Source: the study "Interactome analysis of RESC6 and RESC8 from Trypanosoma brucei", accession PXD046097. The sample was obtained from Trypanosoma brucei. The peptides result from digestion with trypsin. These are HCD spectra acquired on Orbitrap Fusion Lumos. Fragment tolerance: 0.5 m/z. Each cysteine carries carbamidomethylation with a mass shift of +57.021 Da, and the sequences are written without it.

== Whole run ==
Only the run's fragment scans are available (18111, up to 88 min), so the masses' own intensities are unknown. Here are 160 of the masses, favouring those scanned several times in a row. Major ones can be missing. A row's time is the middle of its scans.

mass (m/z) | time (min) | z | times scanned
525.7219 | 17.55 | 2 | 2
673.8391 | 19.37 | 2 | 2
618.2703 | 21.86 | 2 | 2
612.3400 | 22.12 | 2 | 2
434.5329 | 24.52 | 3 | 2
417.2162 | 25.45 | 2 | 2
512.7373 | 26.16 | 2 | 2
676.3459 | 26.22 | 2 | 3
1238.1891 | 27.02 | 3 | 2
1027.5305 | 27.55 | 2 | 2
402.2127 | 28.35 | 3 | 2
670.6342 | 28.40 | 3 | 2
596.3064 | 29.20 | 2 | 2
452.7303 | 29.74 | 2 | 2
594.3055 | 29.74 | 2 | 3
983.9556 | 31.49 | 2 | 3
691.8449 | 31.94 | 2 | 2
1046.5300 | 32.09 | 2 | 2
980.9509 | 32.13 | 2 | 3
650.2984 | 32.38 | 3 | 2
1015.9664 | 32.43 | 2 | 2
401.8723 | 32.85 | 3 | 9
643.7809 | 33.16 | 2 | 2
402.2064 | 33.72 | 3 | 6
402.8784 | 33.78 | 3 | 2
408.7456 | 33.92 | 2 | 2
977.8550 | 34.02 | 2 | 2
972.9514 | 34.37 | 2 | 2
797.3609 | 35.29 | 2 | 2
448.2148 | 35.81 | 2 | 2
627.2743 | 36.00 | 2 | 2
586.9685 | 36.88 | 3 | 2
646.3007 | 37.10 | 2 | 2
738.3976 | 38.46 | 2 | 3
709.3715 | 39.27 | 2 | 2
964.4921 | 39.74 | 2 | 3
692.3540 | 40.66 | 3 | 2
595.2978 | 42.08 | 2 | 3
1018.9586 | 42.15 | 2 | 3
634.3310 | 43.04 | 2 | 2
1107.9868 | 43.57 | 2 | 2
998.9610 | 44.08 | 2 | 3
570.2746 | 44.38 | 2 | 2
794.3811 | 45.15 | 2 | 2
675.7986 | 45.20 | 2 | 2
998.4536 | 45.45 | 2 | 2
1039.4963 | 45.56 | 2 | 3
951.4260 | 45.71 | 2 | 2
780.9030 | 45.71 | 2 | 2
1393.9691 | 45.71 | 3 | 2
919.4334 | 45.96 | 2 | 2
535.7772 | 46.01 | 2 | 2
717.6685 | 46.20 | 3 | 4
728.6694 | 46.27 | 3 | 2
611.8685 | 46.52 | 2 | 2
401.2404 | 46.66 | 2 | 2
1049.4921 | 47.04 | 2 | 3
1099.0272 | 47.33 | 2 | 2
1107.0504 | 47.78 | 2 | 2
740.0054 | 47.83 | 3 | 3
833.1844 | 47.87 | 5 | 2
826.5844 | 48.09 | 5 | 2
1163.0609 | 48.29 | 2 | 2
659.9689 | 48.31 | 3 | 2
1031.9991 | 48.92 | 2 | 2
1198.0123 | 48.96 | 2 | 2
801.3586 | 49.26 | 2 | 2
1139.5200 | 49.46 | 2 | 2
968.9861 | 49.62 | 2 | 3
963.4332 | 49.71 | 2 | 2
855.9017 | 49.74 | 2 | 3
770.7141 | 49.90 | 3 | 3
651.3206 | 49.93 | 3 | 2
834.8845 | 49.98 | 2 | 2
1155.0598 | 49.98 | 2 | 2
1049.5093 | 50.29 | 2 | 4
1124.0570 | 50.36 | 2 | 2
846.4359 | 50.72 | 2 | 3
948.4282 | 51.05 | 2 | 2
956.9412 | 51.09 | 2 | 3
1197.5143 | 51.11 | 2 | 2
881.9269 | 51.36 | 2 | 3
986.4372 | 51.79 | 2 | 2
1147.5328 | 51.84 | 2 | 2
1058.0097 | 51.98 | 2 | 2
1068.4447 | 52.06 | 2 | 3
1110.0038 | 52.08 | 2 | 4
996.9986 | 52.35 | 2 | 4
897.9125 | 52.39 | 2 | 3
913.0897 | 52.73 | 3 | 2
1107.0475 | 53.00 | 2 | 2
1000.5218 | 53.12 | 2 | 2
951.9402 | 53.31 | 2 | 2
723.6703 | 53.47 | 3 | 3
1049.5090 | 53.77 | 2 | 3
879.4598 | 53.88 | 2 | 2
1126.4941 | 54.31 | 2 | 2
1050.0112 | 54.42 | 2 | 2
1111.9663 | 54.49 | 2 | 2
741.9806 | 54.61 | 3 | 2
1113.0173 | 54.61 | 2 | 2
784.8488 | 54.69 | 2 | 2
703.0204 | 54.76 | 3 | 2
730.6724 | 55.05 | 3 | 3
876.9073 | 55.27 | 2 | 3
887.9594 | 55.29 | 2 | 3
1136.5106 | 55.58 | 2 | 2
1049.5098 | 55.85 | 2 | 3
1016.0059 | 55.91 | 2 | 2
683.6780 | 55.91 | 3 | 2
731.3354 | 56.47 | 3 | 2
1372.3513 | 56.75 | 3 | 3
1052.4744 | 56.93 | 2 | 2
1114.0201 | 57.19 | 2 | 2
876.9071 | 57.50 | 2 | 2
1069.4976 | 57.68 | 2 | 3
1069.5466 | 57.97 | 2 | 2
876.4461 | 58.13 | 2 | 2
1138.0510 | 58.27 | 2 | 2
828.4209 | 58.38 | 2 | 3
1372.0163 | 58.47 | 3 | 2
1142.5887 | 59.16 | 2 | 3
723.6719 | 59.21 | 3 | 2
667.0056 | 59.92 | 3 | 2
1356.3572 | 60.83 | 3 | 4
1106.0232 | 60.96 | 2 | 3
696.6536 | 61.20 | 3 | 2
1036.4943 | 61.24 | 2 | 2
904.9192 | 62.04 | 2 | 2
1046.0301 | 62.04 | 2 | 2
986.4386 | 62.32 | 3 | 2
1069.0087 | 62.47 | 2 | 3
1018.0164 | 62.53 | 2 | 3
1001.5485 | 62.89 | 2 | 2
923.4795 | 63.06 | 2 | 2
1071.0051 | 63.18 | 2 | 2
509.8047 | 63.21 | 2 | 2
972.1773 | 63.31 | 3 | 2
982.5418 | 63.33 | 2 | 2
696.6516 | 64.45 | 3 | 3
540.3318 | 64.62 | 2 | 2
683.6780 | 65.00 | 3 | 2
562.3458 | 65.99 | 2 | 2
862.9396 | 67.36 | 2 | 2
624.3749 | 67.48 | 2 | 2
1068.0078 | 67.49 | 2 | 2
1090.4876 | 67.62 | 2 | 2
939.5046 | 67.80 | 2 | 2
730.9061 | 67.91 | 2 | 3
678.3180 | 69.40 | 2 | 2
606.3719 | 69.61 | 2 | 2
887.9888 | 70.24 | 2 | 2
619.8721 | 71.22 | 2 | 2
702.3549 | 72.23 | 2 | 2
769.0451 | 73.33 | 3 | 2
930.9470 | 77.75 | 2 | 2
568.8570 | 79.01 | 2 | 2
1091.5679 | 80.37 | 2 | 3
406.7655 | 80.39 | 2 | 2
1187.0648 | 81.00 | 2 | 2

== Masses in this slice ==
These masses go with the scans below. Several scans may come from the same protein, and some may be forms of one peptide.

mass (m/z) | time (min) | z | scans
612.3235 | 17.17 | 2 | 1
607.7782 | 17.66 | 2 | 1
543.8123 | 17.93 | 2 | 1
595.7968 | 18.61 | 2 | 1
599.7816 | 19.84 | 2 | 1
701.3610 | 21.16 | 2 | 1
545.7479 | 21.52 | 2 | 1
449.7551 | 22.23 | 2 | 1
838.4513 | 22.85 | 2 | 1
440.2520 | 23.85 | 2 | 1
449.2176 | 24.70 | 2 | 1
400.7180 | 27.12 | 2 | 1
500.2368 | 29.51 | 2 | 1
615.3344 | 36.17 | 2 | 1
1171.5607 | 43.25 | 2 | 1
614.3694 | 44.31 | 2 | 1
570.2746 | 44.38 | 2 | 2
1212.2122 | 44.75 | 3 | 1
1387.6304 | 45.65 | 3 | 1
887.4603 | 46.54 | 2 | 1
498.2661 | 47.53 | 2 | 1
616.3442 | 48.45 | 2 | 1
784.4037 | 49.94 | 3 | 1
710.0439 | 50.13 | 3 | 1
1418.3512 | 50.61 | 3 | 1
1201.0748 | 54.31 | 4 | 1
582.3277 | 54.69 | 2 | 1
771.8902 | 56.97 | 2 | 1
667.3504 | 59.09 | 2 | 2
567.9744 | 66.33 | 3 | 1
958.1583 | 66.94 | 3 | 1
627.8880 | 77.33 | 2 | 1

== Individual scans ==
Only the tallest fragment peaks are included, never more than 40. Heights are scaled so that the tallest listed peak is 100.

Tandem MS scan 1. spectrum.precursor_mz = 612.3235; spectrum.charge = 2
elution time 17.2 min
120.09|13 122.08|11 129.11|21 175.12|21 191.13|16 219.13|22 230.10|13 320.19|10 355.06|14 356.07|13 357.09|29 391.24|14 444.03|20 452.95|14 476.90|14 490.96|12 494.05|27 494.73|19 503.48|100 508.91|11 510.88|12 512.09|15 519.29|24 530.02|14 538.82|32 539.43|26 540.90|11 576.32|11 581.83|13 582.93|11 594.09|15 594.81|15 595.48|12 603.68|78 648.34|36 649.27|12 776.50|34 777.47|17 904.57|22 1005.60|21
Assigned peaks: 175.12 (y1), 391.24 (y3), 519.29 (y4), 648.34 (y5), 776.50 (y6), 904.57 (y7), 452.95 (y7++), 1005.60 (y8), 503.48 (y8++), 538.82 (y9++), 219.13 (b2), 320.19 (b3), 576.32 (b5), 191.13 (a2), 603.68 (p-H2O++), 649.27 (y5 isotope), 777.47 (y6 isotope)
Peptide candidates:
1) FATQKEKSER - almost certain, 99%
From: 69 kDa paraflagellar rod protein (PFRA, P22225)

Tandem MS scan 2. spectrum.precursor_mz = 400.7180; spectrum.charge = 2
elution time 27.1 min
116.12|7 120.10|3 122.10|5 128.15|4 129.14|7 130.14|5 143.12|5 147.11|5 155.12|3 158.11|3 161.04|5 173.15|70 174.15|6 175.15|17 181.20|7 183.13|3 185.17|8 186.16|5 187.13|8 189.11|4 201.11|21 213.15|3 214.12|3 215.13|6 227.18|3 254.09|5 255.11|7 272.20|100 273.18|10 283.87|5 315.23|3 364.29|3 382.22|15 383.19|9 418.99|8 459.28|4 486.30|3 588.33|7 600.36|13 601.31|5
Assigned peaks: 175.15 (y1), 272.20 (y2), 486.30 (y4), 600.36 (y5), 201.11 (b2), 315.23 (b3), 158.11 (y1-NH3), 183.13 (b2-H2O), 173.15 (a2), 601.31 (y5 isotope)
Peptide candidates:
1) SINVDPR - highly likely, 90%
From: C2 domain-containing protein (Tb07.28B13.500, Q57WH0)

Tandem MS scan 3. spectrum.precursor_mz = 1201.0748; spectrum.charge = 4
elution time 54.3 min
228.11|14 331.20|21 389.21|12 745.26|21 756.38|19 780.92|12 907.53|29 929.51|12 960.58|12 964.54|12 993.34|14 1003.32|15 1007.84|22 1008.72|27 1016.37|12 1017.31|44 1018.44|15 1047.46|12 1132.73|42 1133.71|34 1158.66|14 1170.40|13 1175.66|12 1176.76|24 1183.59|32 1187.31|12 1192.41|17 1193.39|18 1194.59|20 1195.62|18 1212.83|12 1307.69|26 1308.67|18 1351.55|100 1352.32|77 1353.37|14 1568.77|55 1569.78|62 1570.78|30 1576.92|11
Assigned peaks: no assignments
Peptide candidates: not identified

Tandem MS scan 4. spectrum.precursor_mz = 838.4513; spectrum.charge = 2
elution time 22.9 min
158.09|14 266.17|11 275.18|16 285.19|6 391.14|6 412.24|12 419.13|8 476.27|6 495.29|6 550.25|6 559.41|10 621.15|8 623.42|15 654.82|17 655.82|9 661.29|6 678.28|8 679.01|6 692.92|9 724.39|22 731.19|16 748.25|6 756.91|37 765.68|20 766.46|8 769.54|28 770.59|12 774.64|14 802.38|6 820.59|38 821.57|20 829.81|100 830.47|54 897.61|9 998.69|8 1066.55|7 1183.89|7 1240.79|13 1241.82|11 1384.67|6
Assigned peaks: 275.18 (y2), 412.24 (y3), 559.41 (y4), 769.54 (y6), 897.61 (y7), 998.69 (y8), 1183.89 (y10), 1240.79 (y11), 621.15 (y11++), 731.19 (y13++), 774.64 (y14++), 550.25 (b6), 678.28 (b7), 419.13 (b4-NH3), 476.27 (b5-NH3), 661.29 (b7-NH3), 1384.67 (b13-NH3), 765.68 (b14++ or y14-H2O++), 829.81 (p-H2O++), 770.59 (y6 isotope), 1241.82 (y11 isotope)
Peptide candidates:
1) QSGYGGQTKPIFHKK - almost certain, 99%
From: Large ribosomal subunit protein eL42 (RPL44, P17843)

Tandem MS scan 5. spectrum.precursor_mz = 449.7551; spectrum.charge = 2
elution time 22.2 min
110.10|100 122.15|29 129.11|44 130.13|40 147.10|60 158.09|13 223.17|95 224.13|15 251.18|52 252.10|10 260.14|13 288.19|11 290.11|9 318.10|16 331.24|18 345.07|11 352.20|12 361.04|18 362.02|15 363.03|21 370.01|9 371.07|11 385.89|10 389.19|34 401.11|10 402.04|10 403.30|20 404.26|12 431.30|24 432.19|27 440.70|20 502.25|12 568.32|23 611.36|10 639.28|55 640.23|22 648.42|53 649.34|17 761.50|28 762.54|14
Assigned peaks: 147.10 (y1), 260.14 (y2), 331.24 (y3), 648.42 (y6), 761.50 (y7), 251.18 (b2), 352.20 (b3), 568.32 (b5), 639.28 (b6), 129.11 (y1-H2O), 223.17 (a2), 611.36 (a6), 440.70 (p-H2O++), 640.23 (b6 isotope), 649.34 (y6 isotope), 762.54 (y7 isotope)
Peptide candidates:
1) HITSEAIK - almost certain, 99%
From: Cytochrome C oxidase subunit IV (PMID:12467979) (trCOIV, Q4GYG7)

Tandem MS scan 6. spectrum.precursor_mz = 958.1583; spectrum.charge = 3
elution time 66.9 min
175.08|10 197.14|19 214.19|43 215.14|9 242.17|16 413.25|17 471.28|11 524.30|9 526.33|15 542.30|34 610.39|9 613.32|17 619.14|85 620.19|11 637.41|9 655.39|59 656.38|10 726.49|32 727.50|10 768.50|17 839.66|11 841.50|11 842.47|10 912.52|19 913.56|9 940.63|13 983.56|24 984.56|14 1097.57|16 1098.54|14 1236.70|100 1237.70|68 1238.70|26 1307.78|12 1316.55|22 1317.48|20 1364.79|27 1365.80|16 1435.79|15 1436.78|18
Assigned peaks: 175.08 (y1), 526.33 (y4), 613.32 (y5), 726.49 (y6), 841.50 (y7), 912.52 (y8), 983.56 (y9), 1236.70 (y12), 619.14 (y12++), 1307.78 (y13), 1364.79 (y14), 1435.79 (y15), 1316.55 (y26++), 242.17 (b2), 214.19 (a2), 727.50 (y6 isotope), 913.56 (y8 isotope), 984.56 (y9 isotope), 1237.70 (y12 isotope), 1365.80 (y14 isotope)
Peptide candidates:
1) QLPYGSTLSLYDVAGAPGVAADLSHVDR - highly likely, 90%
From: malate dehydrogenase (Tb10.61.0980, Q387X2)

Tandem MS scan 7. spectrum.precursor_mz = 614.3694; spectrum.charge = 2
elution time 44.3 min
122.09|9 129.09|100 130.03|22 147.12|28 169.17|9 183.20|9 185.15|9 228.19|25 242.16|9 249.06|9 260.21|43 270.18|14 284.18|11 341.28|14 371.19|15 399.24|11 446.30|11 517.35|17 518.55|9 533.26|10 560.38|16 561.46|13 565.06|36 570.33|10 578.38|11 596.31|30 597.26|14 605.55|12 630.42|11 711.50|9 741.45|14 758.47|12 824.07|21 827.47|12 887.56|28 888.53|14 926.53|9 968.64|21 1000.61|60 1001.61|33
Assigned peaks: no assignments
Peptide candidates: no reliable match

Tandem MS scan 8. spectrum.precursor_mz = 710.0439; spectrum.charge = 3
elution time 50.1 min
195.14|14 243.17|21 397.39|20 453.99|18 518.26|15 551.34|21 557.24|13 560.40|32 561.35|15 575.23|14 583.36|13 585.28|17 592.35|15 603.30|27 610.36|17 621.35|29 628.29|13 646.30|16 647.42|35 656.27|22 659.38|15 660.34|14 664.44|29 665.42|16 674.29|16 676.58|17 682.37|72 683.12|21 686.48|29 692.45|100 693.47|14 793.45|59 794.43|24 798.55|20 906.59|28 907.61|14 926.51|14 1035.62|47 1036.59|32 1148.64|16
Assigned peaks: no assignments
Peptide candidates: no confident match

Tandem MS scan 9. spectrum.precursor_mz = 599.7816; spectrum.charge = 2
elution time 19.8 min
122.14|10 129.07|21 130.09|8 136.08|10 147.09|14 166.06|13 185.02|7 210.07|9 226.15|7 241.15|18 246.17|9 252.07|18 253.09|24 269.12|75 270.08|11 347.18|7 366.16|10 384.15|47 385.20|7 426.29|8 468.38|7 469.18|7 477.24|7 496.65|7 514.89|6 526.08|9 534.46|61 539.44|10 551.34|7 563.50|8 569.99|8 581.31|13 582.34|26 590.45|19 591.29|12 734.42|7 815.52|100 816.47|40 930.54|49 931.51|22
Assigned peaks: 147.09 (y1), 246.17 (y2), 347.18 (y3), 590.45 (y5), 815.52 (y7), 930.54 (y8), 534.46 (y9++), 269.12 (b2), 384.15 (b3), 477.24 (b8++), 129.07 (y1-H2O), 252.07 (b2-NH3), 366.16 (b3-H2O), 241.15 (a2), 581.31 (a5), 385.20 (b3 isotope), 816.47 (y7 isotope), 931.51 (y8 isotope)
Peptide candidates:
1) MHDPQNETVK - almost certain, 99%
From: C2 domain-containing protein (Tb07.28B13.500, Q57WH0)

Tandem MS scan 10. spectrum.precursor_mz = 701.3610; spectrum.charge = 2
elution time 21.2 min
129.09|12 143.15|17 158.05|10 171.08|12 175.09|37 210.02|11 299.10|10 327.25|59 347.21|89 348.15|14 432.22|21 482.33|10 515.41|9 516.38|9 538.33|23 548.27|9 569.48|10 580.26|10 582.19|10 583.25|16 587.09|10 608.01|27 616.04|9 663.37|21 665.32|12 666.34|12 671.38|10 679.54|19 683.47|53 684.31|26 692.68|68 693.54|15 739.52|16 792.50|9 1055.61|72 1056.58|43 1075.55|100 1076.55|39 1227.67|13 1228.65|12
Assigned peaks: 175.09 (y1), 347.21 (y3), 663.37 (y6), 792.50 (y7), 1075.55 (y10), 538.33 (y10++), 171.08 (b2), 327.25 (b3), 739.52 (b7), 1055.61 (b10), 1227.67 (b12), 158.05 (y1-NH3), 143.15 (a2), 692.68 (p-H2O++), 1056.58 (b10 isotope), 1076.55 (y10 isotope), 1228.65 (b12 isotope)
Peptide candidates:
1) AVRPSVENSDTAR - almost certain, 99%
From: Uncharacterized protein (Tb03.5L5.570, Q580T8)

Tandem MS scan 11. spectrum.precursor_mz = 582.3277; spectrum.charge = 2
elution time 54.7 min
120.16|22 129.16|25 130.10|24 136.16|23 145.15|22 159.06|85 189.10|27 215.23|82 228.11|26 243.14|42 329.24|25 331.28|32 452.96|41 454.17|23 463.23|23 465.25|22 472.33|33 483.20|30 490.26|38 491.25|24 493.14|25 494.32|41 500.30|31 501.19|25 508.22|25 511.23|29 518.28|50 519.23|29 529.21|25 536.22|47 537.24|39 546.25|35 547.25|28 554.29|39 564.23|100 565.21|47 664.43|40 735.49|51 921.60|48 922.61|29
Assigned peaks: 331.28 (y3), 494.32 (y4), 664.43 (y6), 735.49 (y7), 921.60 (y8), 243.14 (b2), 500.30 (b4), 129.16 (y1-H2O), 215.23 (a2), 472.33 (a4), 136.16 (immonium Y), 159.06 (immonium W), 922.61 (y8 isotope)
Peptide candidates:
1) LEWAAVYIAK - highly likely, 95%
From: Voltage-dependent anion-selective channel (25N14.5, Q586M2)

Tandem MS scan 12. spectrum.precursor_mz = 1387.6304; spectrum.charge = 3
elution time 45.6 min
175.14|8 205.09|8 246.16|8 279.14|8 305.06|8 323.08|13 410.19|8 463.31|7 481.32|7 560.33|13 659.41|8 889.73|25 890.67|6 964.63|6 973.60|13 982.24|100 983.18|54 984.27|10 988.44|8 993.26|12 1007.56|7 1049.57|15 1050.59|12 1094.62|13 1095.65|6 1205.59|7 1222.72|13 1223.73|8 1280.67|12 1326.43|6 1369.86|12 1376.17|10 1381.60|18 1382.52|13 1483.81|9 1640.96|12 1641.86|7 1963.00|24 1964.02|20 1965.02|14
Assigned peaks: no assignments
Peptide candidates: unassigned

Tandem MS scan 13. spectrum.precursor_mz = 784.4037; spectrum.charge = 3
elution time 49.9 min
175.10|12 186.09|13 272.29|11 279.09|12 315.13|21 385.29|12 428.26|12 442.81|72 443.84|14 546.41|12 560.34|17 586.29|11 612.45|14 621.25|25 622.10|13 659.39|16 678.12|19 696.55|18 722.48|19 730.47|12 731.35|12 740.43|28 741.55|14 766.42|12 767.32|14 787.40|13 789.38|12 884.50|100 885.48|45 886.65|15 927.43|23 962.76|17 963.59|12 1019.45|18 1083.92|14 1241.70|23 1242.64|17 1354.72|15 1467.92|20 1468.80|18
Assigned peaks: 175.10 (y1), 586.29 (y5), 730.47 (y7), 787.40 (y8), 884.50 (y9), 442.81 (y9++), 927.43 (y17++), 962.76 (y18++), 1019.45 (y19++), 1083.92 (y20++), 186.09 (b2), 315.13 (b3), 428.26 (b4), 1241.70 (b11), 621.25 (b11++), 1354.72 (b12), 678.12 (b12++), 1467.92 (b13), 612.45 (b11-H2O++ or y17-H2O+++), 885.48 (y9 isotope), 1242.64 (b11 isotope), 1468.80 (b13 isotope)
Peptide candidates:
1) ANELAEDNRLDILPGGSPNSLR - almost certain, 99%
From: Cytochrome C oxidase subunit IV (PMID:12467979) (trCOIV, Q4GYG7)

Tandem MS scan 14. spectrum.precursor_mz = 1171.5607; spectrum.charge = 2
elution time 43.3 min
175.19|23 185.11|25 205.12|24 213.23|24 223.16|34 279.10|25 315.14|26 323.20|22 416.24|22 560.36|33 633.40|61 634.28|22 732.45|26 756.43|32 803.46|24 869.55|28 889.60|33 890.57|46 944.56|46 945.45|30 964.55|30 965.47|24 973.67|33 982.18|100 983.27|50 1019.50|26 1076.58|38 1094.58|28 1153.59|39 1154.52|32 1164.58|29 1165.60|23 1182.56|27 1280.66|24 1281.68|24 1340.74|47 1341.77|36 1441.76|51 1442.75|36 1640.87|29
Assigned peaks: no assignments
Peptide candidates: unknown

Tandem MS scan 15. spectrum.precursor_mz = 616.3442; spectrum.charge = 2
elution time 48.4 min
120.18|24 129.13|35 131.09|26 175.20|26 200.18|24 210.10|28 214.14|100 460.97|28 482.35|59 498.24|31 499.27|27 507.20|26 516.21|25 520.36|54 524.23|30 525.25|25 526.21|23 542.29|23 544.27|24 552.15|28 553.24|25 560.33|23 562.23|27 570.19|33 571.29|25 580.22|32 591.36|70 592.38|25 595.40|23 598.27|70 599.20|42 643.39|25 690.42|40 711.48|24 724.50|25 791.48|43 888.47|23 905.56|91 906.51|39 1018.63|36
Assigned peaks: 175.20 (y1), 520.36 (y4), 591.36 (y5), 690.42 (y6), 791.48 (y7), 905.56 (y8), 1018.63 (y9), 214.14 (b2), 542.29 (b5), 888.47 (y8-NH3), 524.23 (b5-H2O), 120.18 (immonium F), 592.38 (y5 isotope), 906.51 (y8 isotope)
Peptide candidates:
1) VNINTVAPFTR - almost certain, 99%
From: Procyclic form surface glycoprotein (Tb10.26.0790, Q389L7)

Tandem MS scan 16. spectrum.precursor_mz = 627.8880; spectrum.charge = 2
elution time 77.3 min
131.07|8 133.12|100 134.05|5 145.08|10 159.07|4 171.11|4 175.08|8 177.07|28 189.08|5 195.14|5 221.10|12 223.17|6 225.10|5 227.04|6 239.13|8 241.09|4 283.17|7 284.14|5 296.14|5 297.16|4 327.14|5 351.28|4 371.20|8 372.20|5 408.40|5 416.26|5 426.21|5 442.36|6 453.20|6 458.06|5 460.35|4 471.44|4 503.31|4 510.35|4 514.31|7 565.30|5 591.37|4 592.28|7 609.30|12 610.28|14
Assigned peaks: no assignments
Peptide candidates: not identified

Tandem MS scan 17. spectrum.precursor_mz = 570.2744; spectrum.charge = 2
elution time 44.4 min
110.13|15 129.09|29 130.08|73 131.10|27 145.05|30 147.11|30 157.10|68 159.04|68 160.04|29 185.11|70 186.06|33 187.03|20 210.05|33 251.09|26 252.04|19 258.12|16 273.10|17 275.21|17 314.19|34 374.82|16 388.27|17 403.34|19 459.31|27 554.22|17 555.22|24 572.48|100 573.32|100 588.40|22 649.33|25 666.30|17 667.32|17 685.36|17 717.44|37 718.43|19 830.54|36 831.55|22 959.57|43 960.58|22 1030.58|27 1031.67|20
Assigned peaks: 147.11 (y1), 666.30 (y5), 588.40 (b5), 717.44 (b6), 830.54 (b7), 129.09 (y1-H2O), 718.43 (b6 isotope), 831.55 (b7 isotope)
Peptide candidates:
1) EACLNELYK - about even, 55%
From: Abnormal spindle-like microcephaly-associated protein ASH domain-containing protein (Tb10.05.0270, Q388P3), if the peptide is right

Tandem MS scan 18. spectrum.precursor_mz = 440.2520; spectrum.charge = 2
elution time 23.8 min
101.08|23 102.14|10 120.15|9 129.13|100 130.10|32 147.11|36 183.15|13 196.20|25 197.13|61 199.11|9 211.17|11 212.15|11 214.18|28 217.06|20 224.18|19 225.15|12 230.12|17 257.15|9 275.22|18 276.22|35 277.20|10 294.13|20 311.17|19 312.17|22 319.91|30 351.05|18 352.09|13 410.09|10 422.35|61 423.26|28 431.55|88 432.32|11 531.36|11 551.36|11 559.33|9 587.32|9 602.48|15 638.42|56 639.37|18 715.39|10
Assigned peaks: 147.11 (y1), 275.22 (y2), 422.35 (y3), 551.36 (y4), 276.22 (y4++), 638.42 (y5), 319.91 (y5++), 129.13 (y1-H2O), 257.15 (y2-H2O), 224.18 (b2-H2O), 311.17 (b3-H2O), 312.17 (b3-NH3), 587.32 (b5-H2O), 715.39 (b6-H2O), 101.08 (a1), 214.18 (a2), 431.55 (p-H2O++), 120.15 (immonium F), 639.37 (y5 isotope)
Peptide candidates:
1) QLSEFKK - highly likely, 95%
From: 60S ribosomal protein L35, putative (Tb09.160.0700, Q38FW8)

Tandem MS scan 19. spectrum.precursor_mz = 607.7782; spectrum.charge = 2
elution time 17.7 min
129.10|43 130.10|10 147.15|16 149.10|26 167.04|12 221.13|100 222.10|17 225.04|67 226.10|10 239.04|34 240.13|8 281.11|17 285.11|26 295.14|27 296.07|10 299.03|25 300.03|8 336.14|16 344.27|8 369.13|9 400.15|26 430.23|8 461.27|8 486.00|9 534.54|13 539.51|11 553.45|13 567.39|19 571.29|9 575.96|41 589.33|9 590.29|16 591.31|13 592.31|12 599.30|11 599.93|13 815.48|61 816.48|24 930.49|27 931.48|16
Relative to scan 9, this peptide measures about 15.99 Da heavier. Shared peaks include that scan's y1, y5, y7 and y8. Moved by the same mass: scan 9's b2 to 285.11, b3 to 400.15.
Assigned peaks: 147.15 (y1), 590.29 (y5), 815.48 (y7), 930.49 (y8), 285.11 (b2), 400.15 (b3), 129.10 (y1-H2O), 816.48 (y7 isotope), 931.48 (y8 isotope)
Peptide candidates:
1) M(+15.99)HDPQNETVK - highly likely, 90%
From: C2 domain-containing protein (Tb07.28B13.500, Q57WH0)

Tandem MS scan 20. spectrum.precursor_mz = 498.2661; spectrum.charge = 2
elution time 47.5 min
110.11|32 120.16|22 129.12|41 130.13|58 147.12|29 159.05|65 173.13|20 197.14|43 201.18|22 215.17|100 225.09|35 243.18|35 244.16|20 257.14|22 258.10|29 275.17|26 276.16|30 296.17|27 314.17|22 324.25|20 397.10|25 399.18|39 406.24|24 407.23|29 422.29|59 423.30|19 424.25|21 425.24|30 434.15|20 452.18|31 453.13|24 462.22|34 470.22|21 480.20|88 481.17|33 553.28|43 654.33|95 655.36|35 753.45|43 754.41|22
Assigned peaks: 147.12 (y1), 275.17 (y2), 422.29 (y3), 553.28 (y4), 654.33 (y5), 753.45 (y6), 243.18 (b2), 129.12 (y1-H2O), 257.14 (y2-H2O), 258.10 (y2-NH3), 225.09 (b2-H2O), 324.25 (b3-H2O), 425.24 (b4-H2O), 215.17 (a2), 314.17 (a3), 120.16 (immonium F), 423.30 (y3 isotope), 655.36 (y5 isotope), 754.41 (y6 isotope)
Peptide candidates:
1) ELVTMFQK - almost certain, 99%
From: phosphoenolpyruvate carboxykinase (ATP) (28H13.455, Q586V2)

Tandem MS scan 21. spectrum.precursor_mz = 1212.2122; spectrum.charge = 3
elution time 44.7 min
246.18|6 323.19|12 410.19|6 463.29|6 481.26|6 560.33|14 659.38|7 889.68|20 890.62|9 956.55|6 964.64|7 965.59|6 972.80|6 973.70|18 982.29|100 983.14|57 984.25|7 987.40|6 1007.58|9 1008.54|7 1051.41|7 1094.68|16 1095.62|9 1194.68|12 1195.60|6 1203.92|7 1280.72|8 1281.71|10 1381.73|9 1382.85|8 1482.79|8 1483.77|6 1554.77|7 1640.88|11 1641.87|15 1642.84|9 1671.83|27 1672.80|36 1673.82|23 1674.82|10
Assigned peaks: no assignments
Peptide candidates: none found

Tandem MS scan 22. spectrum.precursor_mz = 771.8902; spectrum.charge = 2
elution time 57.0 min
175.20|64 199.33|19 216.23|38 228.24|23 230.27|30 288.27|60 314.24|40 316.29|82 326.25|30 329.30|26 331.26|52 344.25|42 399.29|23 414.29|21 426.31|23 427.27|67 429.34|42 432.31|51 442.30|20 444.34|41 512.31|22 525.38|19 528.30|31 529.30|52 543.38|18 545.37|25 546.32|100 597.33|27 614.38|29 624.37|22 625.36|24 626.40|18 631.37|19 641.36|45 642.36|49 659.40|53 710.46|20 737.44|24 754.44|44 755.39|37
Assigned peaks: no assignments
Peptide candidates: unassigned

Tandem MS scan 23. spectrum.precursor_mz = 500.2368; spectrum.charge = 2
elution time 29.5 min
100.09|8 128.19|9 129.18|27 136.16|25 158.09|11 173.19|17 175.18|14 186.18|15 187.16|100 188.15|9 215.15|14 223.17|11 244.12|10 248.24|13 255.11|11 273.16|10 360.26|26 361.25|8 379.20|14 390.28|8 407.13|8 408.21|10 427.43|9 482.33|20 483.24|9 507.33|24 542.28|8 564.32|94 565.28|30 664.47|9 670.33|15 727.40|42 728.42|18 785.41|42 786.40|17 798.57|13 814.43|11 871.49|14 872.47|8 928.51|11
Assigned peaks: 248.24 (y2), 670.33 (y6), 727.40 (y7), 158.09 (b1), 273.16 (b2), 542.28 (b5), 129.18 (y1-H2O), 255.11 (b2-H2O), 728.42 (y7 isotope)
Peptide candidates:
1) (+42.01)-DDGPDPLTK - highly likely, 90%
From: Serine/threonine-protein phosphatase 4 regulatory subunit 3-like central domain-containing protein (Tb08.10K10.730, Q57YR6)

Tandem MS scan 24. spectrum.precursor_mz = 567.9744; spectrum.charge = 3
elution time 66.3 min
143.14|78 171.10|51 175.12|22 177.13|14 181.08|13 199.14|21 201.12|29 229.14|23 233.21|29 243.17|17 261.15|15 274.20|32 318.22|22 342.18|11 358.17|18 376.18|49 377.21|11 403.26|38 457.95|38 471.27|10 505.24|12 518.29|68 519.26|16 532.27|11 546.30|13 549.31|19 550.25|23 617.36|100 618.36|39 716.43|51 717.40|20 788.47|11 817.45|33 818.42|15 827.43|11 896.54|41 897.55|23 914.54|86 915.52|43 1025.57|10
Assigned peaks: 175.12 (y1), 274.20 (y2), 403.26 (y3), 518.29 (y4), 617.36 (y5), 716.43 (y6), 817.45 (y7), 914.54 (y8), 457.95 (y8++), 171.10 (b2), 318.22 (b3), 546.30 (b5), 788.47 (b7), 1025.57 (y9-H2O), 143.14 (a2), 519.26 (y4 isotope), 618.36 (y5 isotope), 717.40 (y6 isotope), 818.42 (y7 isotope), 915.52 (y8 isotope)
Peptide candidates:
1) AVFLDLEPTVVDEVR - almost certain, 99%
From: Tubulin alpha chain (TB927.1.2340, Q4GYY5)

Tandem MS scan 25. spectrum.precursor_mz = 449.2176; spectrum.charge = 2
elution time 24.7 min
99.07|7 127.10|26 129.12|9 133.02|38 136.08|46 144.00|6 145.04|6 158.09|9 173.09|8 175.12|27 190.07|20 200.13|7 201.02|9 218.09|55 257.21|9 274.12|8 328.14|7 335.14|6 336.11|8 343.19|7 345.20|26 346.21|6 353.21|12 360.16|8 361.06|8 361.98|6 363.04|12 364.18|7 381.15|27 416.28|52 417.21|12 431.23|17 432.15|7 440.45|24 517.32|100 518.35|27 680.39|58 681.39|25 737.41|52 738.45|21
Assigned peaks: 175.12 (y1), 274.12 (y2), 345.20 (y3), 416.28 (y4), 517.32 (y5), 680.39 (y6), 737.41 (y7), 218.09 (b2), 381.15 (b3), 158.09 (y1-NH3), 257.21 (y2-NH3), 328.14 (y3-NH3), 200.13 (b2-H2O), 201.02 (b2-NH3), 363.04 (b3-H2O), 133.02 (a1), 190.07 (a2), 353.21 (a3), 440.45 (p-H2O++), 136.08 (immonium Y), 417.21 (y4 isotope), 518.35 (y5 isotope), 681.39 (y6 isotope), 738.45 (y7 isotope)
Peptide candidates:
1) CGYTAAVR - almost certain, 99%
From: Voltage-dependent anion-selective channel (25N14.5, Q586M2)

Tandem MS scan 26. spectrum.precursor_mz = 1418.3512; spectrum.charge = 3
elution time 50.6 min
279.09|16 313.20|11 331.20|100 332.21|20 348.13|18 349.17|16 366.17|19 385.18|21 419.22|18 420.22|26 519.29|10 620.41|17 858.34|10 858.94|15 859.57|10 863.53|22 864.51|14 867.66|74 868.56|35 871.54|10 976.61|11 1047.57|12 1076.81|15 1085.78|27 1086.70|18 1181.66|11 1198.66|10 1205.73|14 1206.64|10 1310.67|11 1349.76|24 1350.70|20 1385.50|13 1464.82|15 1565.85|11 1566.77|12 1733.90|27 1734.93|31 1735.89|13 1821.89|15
Assigned peaks: no assignments
Peptide candidates: not identified

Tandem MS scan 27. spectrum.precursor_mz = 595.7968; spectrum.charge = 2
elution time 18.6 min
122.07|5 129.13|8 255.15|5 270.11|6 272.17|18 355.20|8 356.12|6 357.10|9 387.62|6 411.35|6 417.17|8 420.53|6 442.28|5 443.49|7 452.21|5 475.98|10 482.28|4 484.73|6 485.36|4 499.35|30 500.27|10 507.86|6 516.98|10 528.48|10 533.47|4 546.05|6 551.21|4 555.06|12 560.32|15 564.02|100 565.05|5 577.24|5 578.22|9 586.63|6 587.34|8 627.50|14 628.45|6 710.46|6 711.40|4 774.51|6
Assigned peaks: 272.17 (y2), 442.28 (y4), 499.35 (y5), 627.50 (y6), 774.51 (y7), 516.98 (y9++), 560.32 (y10++), 417.17 (b4), 255.15 (y2-NH3), 482.28 (y5-NH3), 270.11 (b3-H2O), 500.27 (y5 isotope), 628.45 (y6 isotope)
Peptide candidates:
1) ASEEM(+15.99)KGAVPR - almost certain, 99%
From: phosphoenolpyruvate carboxykinase (ATP) (28H13.455, Q586V2)

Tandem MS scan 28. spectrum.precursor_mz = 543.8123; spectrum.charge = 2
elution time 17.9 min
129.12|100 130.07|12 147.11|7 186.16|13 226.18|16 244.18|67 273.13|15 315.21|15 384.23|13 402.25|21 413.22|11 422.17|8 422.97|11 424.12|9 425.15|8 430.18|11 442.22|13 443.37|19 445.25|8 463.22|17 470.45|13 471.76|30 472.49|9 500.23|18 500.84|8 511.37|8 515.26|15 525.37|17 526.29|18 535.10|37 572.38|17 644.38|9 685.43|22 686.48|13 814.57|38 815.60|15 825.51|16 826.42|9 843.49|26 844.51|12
Assigned peaks: 147.11 (y1), 244.18 (y2), 315.21 (y3), 443.37 (y4), 572.38 (y5), 685.43 (y6), 814.57 (y7), 471.76 (y8++), 273.13 (b3), 402.25 (b4), 515.26 (b5), 644.38 (b6), 843.49 (b8), 129.12 (y1-H2O), 226.18 (y2-H2O), 384.23 (b4-H2O), 825.51 (b8-H2O), 535.10 (p-H2O++), 686.48 (y6 isotope), 815.60 (y7 isotope), 844.51 (b8 isotope)
Peptide candidates:
1) SGKELEKAPK - almost certain, 99%
From: Elongation factor 1-alpha 1 (TEF1, P86934)

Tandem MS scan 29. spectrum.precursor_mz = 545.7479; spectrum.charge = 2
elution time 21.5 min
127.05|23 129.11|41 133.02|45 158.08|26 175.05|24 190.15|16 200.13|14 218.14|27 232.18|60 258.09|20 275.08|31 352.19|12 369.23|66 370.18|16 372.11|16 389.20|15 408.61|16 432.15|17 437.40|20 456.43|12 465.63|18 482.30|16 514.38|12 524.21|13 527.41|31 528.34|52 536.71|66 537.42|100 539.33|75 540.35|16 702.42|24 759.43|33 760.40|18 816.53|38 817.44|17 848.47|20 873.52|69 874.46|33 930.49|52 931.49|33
Assigned peaks: 175.05 (y1), 232.18 (y2), 369.23 (y3), 482.30 (y4), 539.33 (y5), 702.42 (y6), 759.43 (y7), 816.53 (y8), 873.52 (y9), 437.40 (y9++), 930.49 (y10), 218.14 (b2), 275.08 (b3), 389.20 (b5), 200.13 (b2-H2O), 258.09 (b3-NH3), 133.02 (a1), 190.15 (a2), 524.21 (a6), 536.71 (p-H2O++), 370.18 (y3 isotope), 540.35 (y5 isotope), 760.40 (y7 isotope), 817.44 (y8 isotope), 874.46 (y9 isotope), 931.49 (y10 isotope)
Peptide candidates:
1) CGGGGYGIHGR - almost certain, 99%

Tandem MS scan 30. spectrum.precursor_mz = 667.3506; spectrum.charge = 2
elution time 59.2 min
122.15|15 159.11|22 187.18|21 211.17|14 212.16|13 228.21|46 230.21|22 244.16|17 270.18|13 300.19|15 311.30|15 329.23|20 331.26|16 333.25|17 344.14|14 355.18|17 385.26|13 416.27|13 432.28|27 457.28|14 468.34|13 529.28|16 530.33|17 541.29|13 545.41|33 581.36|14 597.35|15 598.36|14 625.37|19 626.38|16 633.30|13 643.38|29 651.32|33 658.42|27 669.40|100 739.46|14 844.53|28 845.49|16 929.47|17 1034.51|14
Assigned peaks: no assignments
Peptide candidates: unidentified

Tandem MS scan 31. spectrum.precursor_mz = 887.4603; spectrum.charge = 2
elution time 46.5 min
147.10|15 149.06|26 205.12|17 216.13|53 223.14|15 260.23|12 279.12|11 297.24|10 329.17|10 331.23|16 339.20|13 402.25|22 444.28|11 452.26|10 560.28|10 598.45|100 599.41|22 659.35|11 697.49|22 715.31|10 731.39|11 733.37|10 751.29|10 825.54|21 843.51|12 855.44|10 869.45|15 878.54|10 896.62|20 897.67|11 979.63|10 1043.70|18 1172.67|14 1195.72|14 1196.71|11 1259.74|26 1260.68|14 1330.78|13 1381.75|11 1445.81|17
Assigned peaks: 147.10 (y1), 260.23 (y2), 331.23 (y3), 402.25 (y4), 598.45 (y6), 697.49 (y7), 825.54 (y8), 896.62 (y9), 1043.70 (y10), 1172.67 (y11), 1259.74 (y12), 1330.78 (y13), 1445.81 (y14), 216.13 (b2), 329.17 (b3), 444.28 (b4), 731.39 (b7), 599.41 (y6 isotope), 897.67 (y9 isotope), 1260.68 (y12 isotope)
Peptide candidates:
1) SQLDASEM(+15.99)AQVPVAALK - almost certain, 99%
From: 69 kDa paraflagellar rod protein (PFRA, P22225)

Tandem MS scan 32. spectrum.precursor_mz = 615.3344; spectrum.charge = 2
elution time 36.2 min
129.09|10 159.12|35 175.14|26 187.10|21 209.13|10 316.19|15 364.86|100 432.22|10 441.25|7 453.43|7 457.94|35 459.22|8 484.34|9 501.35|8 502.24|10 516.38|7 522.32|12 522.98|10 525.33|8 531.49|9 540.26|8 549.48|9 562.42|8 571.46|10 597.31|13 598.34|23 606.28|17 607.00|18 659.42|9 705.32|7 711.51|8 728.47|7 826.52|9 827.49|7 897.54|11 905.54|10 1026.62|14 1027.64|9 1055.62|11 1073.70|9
Assigned peaks: 175.14 (y1), 516.38 (y4), 728.47 (y6), 364.86 (y6++), 457.94 (y8++), 501.35 (y9++), 316.19 (b3), 502.24 (b5), 1055.62 (b10), 711.51 (y6-NH3), 826.52 (y7-NH3), 897.54 (y8-NH3), 484.34 (b5-H2O), 606.28 (p-H2O++)
Peptide candidates:
1) MPSADVIELVR - highly likely, 90%
From: Phosphatase, putative (Tb11.01.5450, Q382E9)

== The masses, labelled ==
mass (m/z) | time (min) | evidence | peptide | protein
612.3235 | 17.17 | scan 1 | FATQKEKSER | PFRA
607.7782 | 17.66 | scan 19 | M(+15.99)HDPQNETVK | Tb07.28B13.500
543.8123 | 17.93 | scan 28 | SGKELEKAPK | TEF1
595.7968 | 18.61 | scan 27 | ASEEM(+15.99)KGAVPR | 28H13.455
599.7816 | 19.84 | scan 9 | MHDPQNETVK | Tb07.28B13.500
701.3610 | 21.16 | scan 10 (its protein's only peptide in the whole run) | AVRPSVENSDTAR | Tb03.5L5.570 (rests on one peptide)
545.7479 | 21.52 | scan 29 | CGGGGYGIHGR | -
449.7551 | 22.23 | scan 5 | HITSEAIK | trCOIV
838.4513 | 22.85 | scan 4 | QSGYGGQTKPIFHKK | RPL44
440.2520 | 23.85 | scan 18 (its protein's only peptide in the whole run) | QLSEFKK | 60S ribosomal protein L35, putative (Q38FW8) (rests on one peptide)
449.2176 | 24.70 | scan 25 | CGYTAAVR | 25N14.5
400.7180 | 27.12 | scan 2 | SINVDPR | Tb07.28B13.500
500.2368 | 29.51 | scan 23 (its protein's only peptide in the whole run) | (+42.01)-DDGPDPLTK | Tb08.10K10.730 (rests on one peptide)
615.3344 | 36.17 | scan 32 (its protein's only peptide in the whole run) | MPSADVIELVR | Phosphatase, putative (Q382E9) (rests on one peptide)
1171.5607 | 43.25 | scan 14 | unknown | -
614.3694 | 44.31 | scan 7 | unknown | -
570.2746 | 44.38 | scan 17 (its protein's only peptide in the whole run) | EACLNELYK (uncertain) | Abnormal spindle-like microcephaly-associated protein ASH domain-containing protein (Q388P3), if the peptide is right (rests on one peptide)
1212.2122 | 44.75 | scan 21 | unknown | -
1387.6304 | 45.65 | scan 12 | unknown | -
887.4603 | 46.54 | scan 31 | SQLDASEM(+15.99)AQVPVAALK | PFRA
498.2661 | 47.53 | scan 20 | ELVTMFQK | 28H13.455
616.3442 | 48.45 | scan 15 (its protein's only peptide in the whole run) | VNINTVAPFTR | Procyclic form surface glycoprotein (Q389L7) (rests on one peptide)
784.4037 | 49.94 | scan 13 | ANELAEDNRLDILPGGSPNSLR | trCOIV
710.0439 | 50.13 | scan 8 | unknown | -
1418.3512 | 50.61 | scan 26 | unknown | -
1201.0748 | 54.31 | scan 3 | unknown | -
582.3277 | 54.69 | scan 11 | LEWAAVYIAK | 25N14.5
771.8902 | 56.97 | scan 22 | unknown | -
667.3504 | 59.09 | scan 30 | unknown | -
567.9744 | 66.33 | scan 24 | AVFLDLEPTVVDEVR | Tubulin alpha chain (Q4GYY5)
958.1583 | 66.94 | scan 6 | QLPYGSTLSLYDVAGAPGVAADLSHVDR | malate dehydrogenase (Q387X2)
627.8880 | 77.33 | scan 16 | unknown | -

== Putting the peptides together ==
- Scans 1 and 31: 2 peptides of 69 kDa paraflagellar rod protein (PFRA, P22225). These scans cover residues 167-183 and 319-328 of its 600 residues.
- Scans 2, 9 and 19: 2 peptides of C2 domain-containing protein (Tb07.28B13.500, Q57WH0). These scans cover residues 139-145 and 552-561 of its 1241 residues.
- Scans 5 and 13: 2 peptides of Cytochrome C oxidase subunit IV (PMID:12467979) (trCOIV, Q4GYG7). These scans cover residues 175-196 and 289-296 of its 353 residues.
- Scans 11 and 25: 2 peptides of Voltage-dependent anion-selective channel (25N14.5, Q586M2). These scans cover residues 168-175 and 237-246 of its 270 residues.
- Scans 20 and 27: 2 peptides of phosphoenolpyruvate carboxykinase (ATP) (28H13.455, Q586V2). These scans cover residues 491-498 and 508-518 of its 525 residues.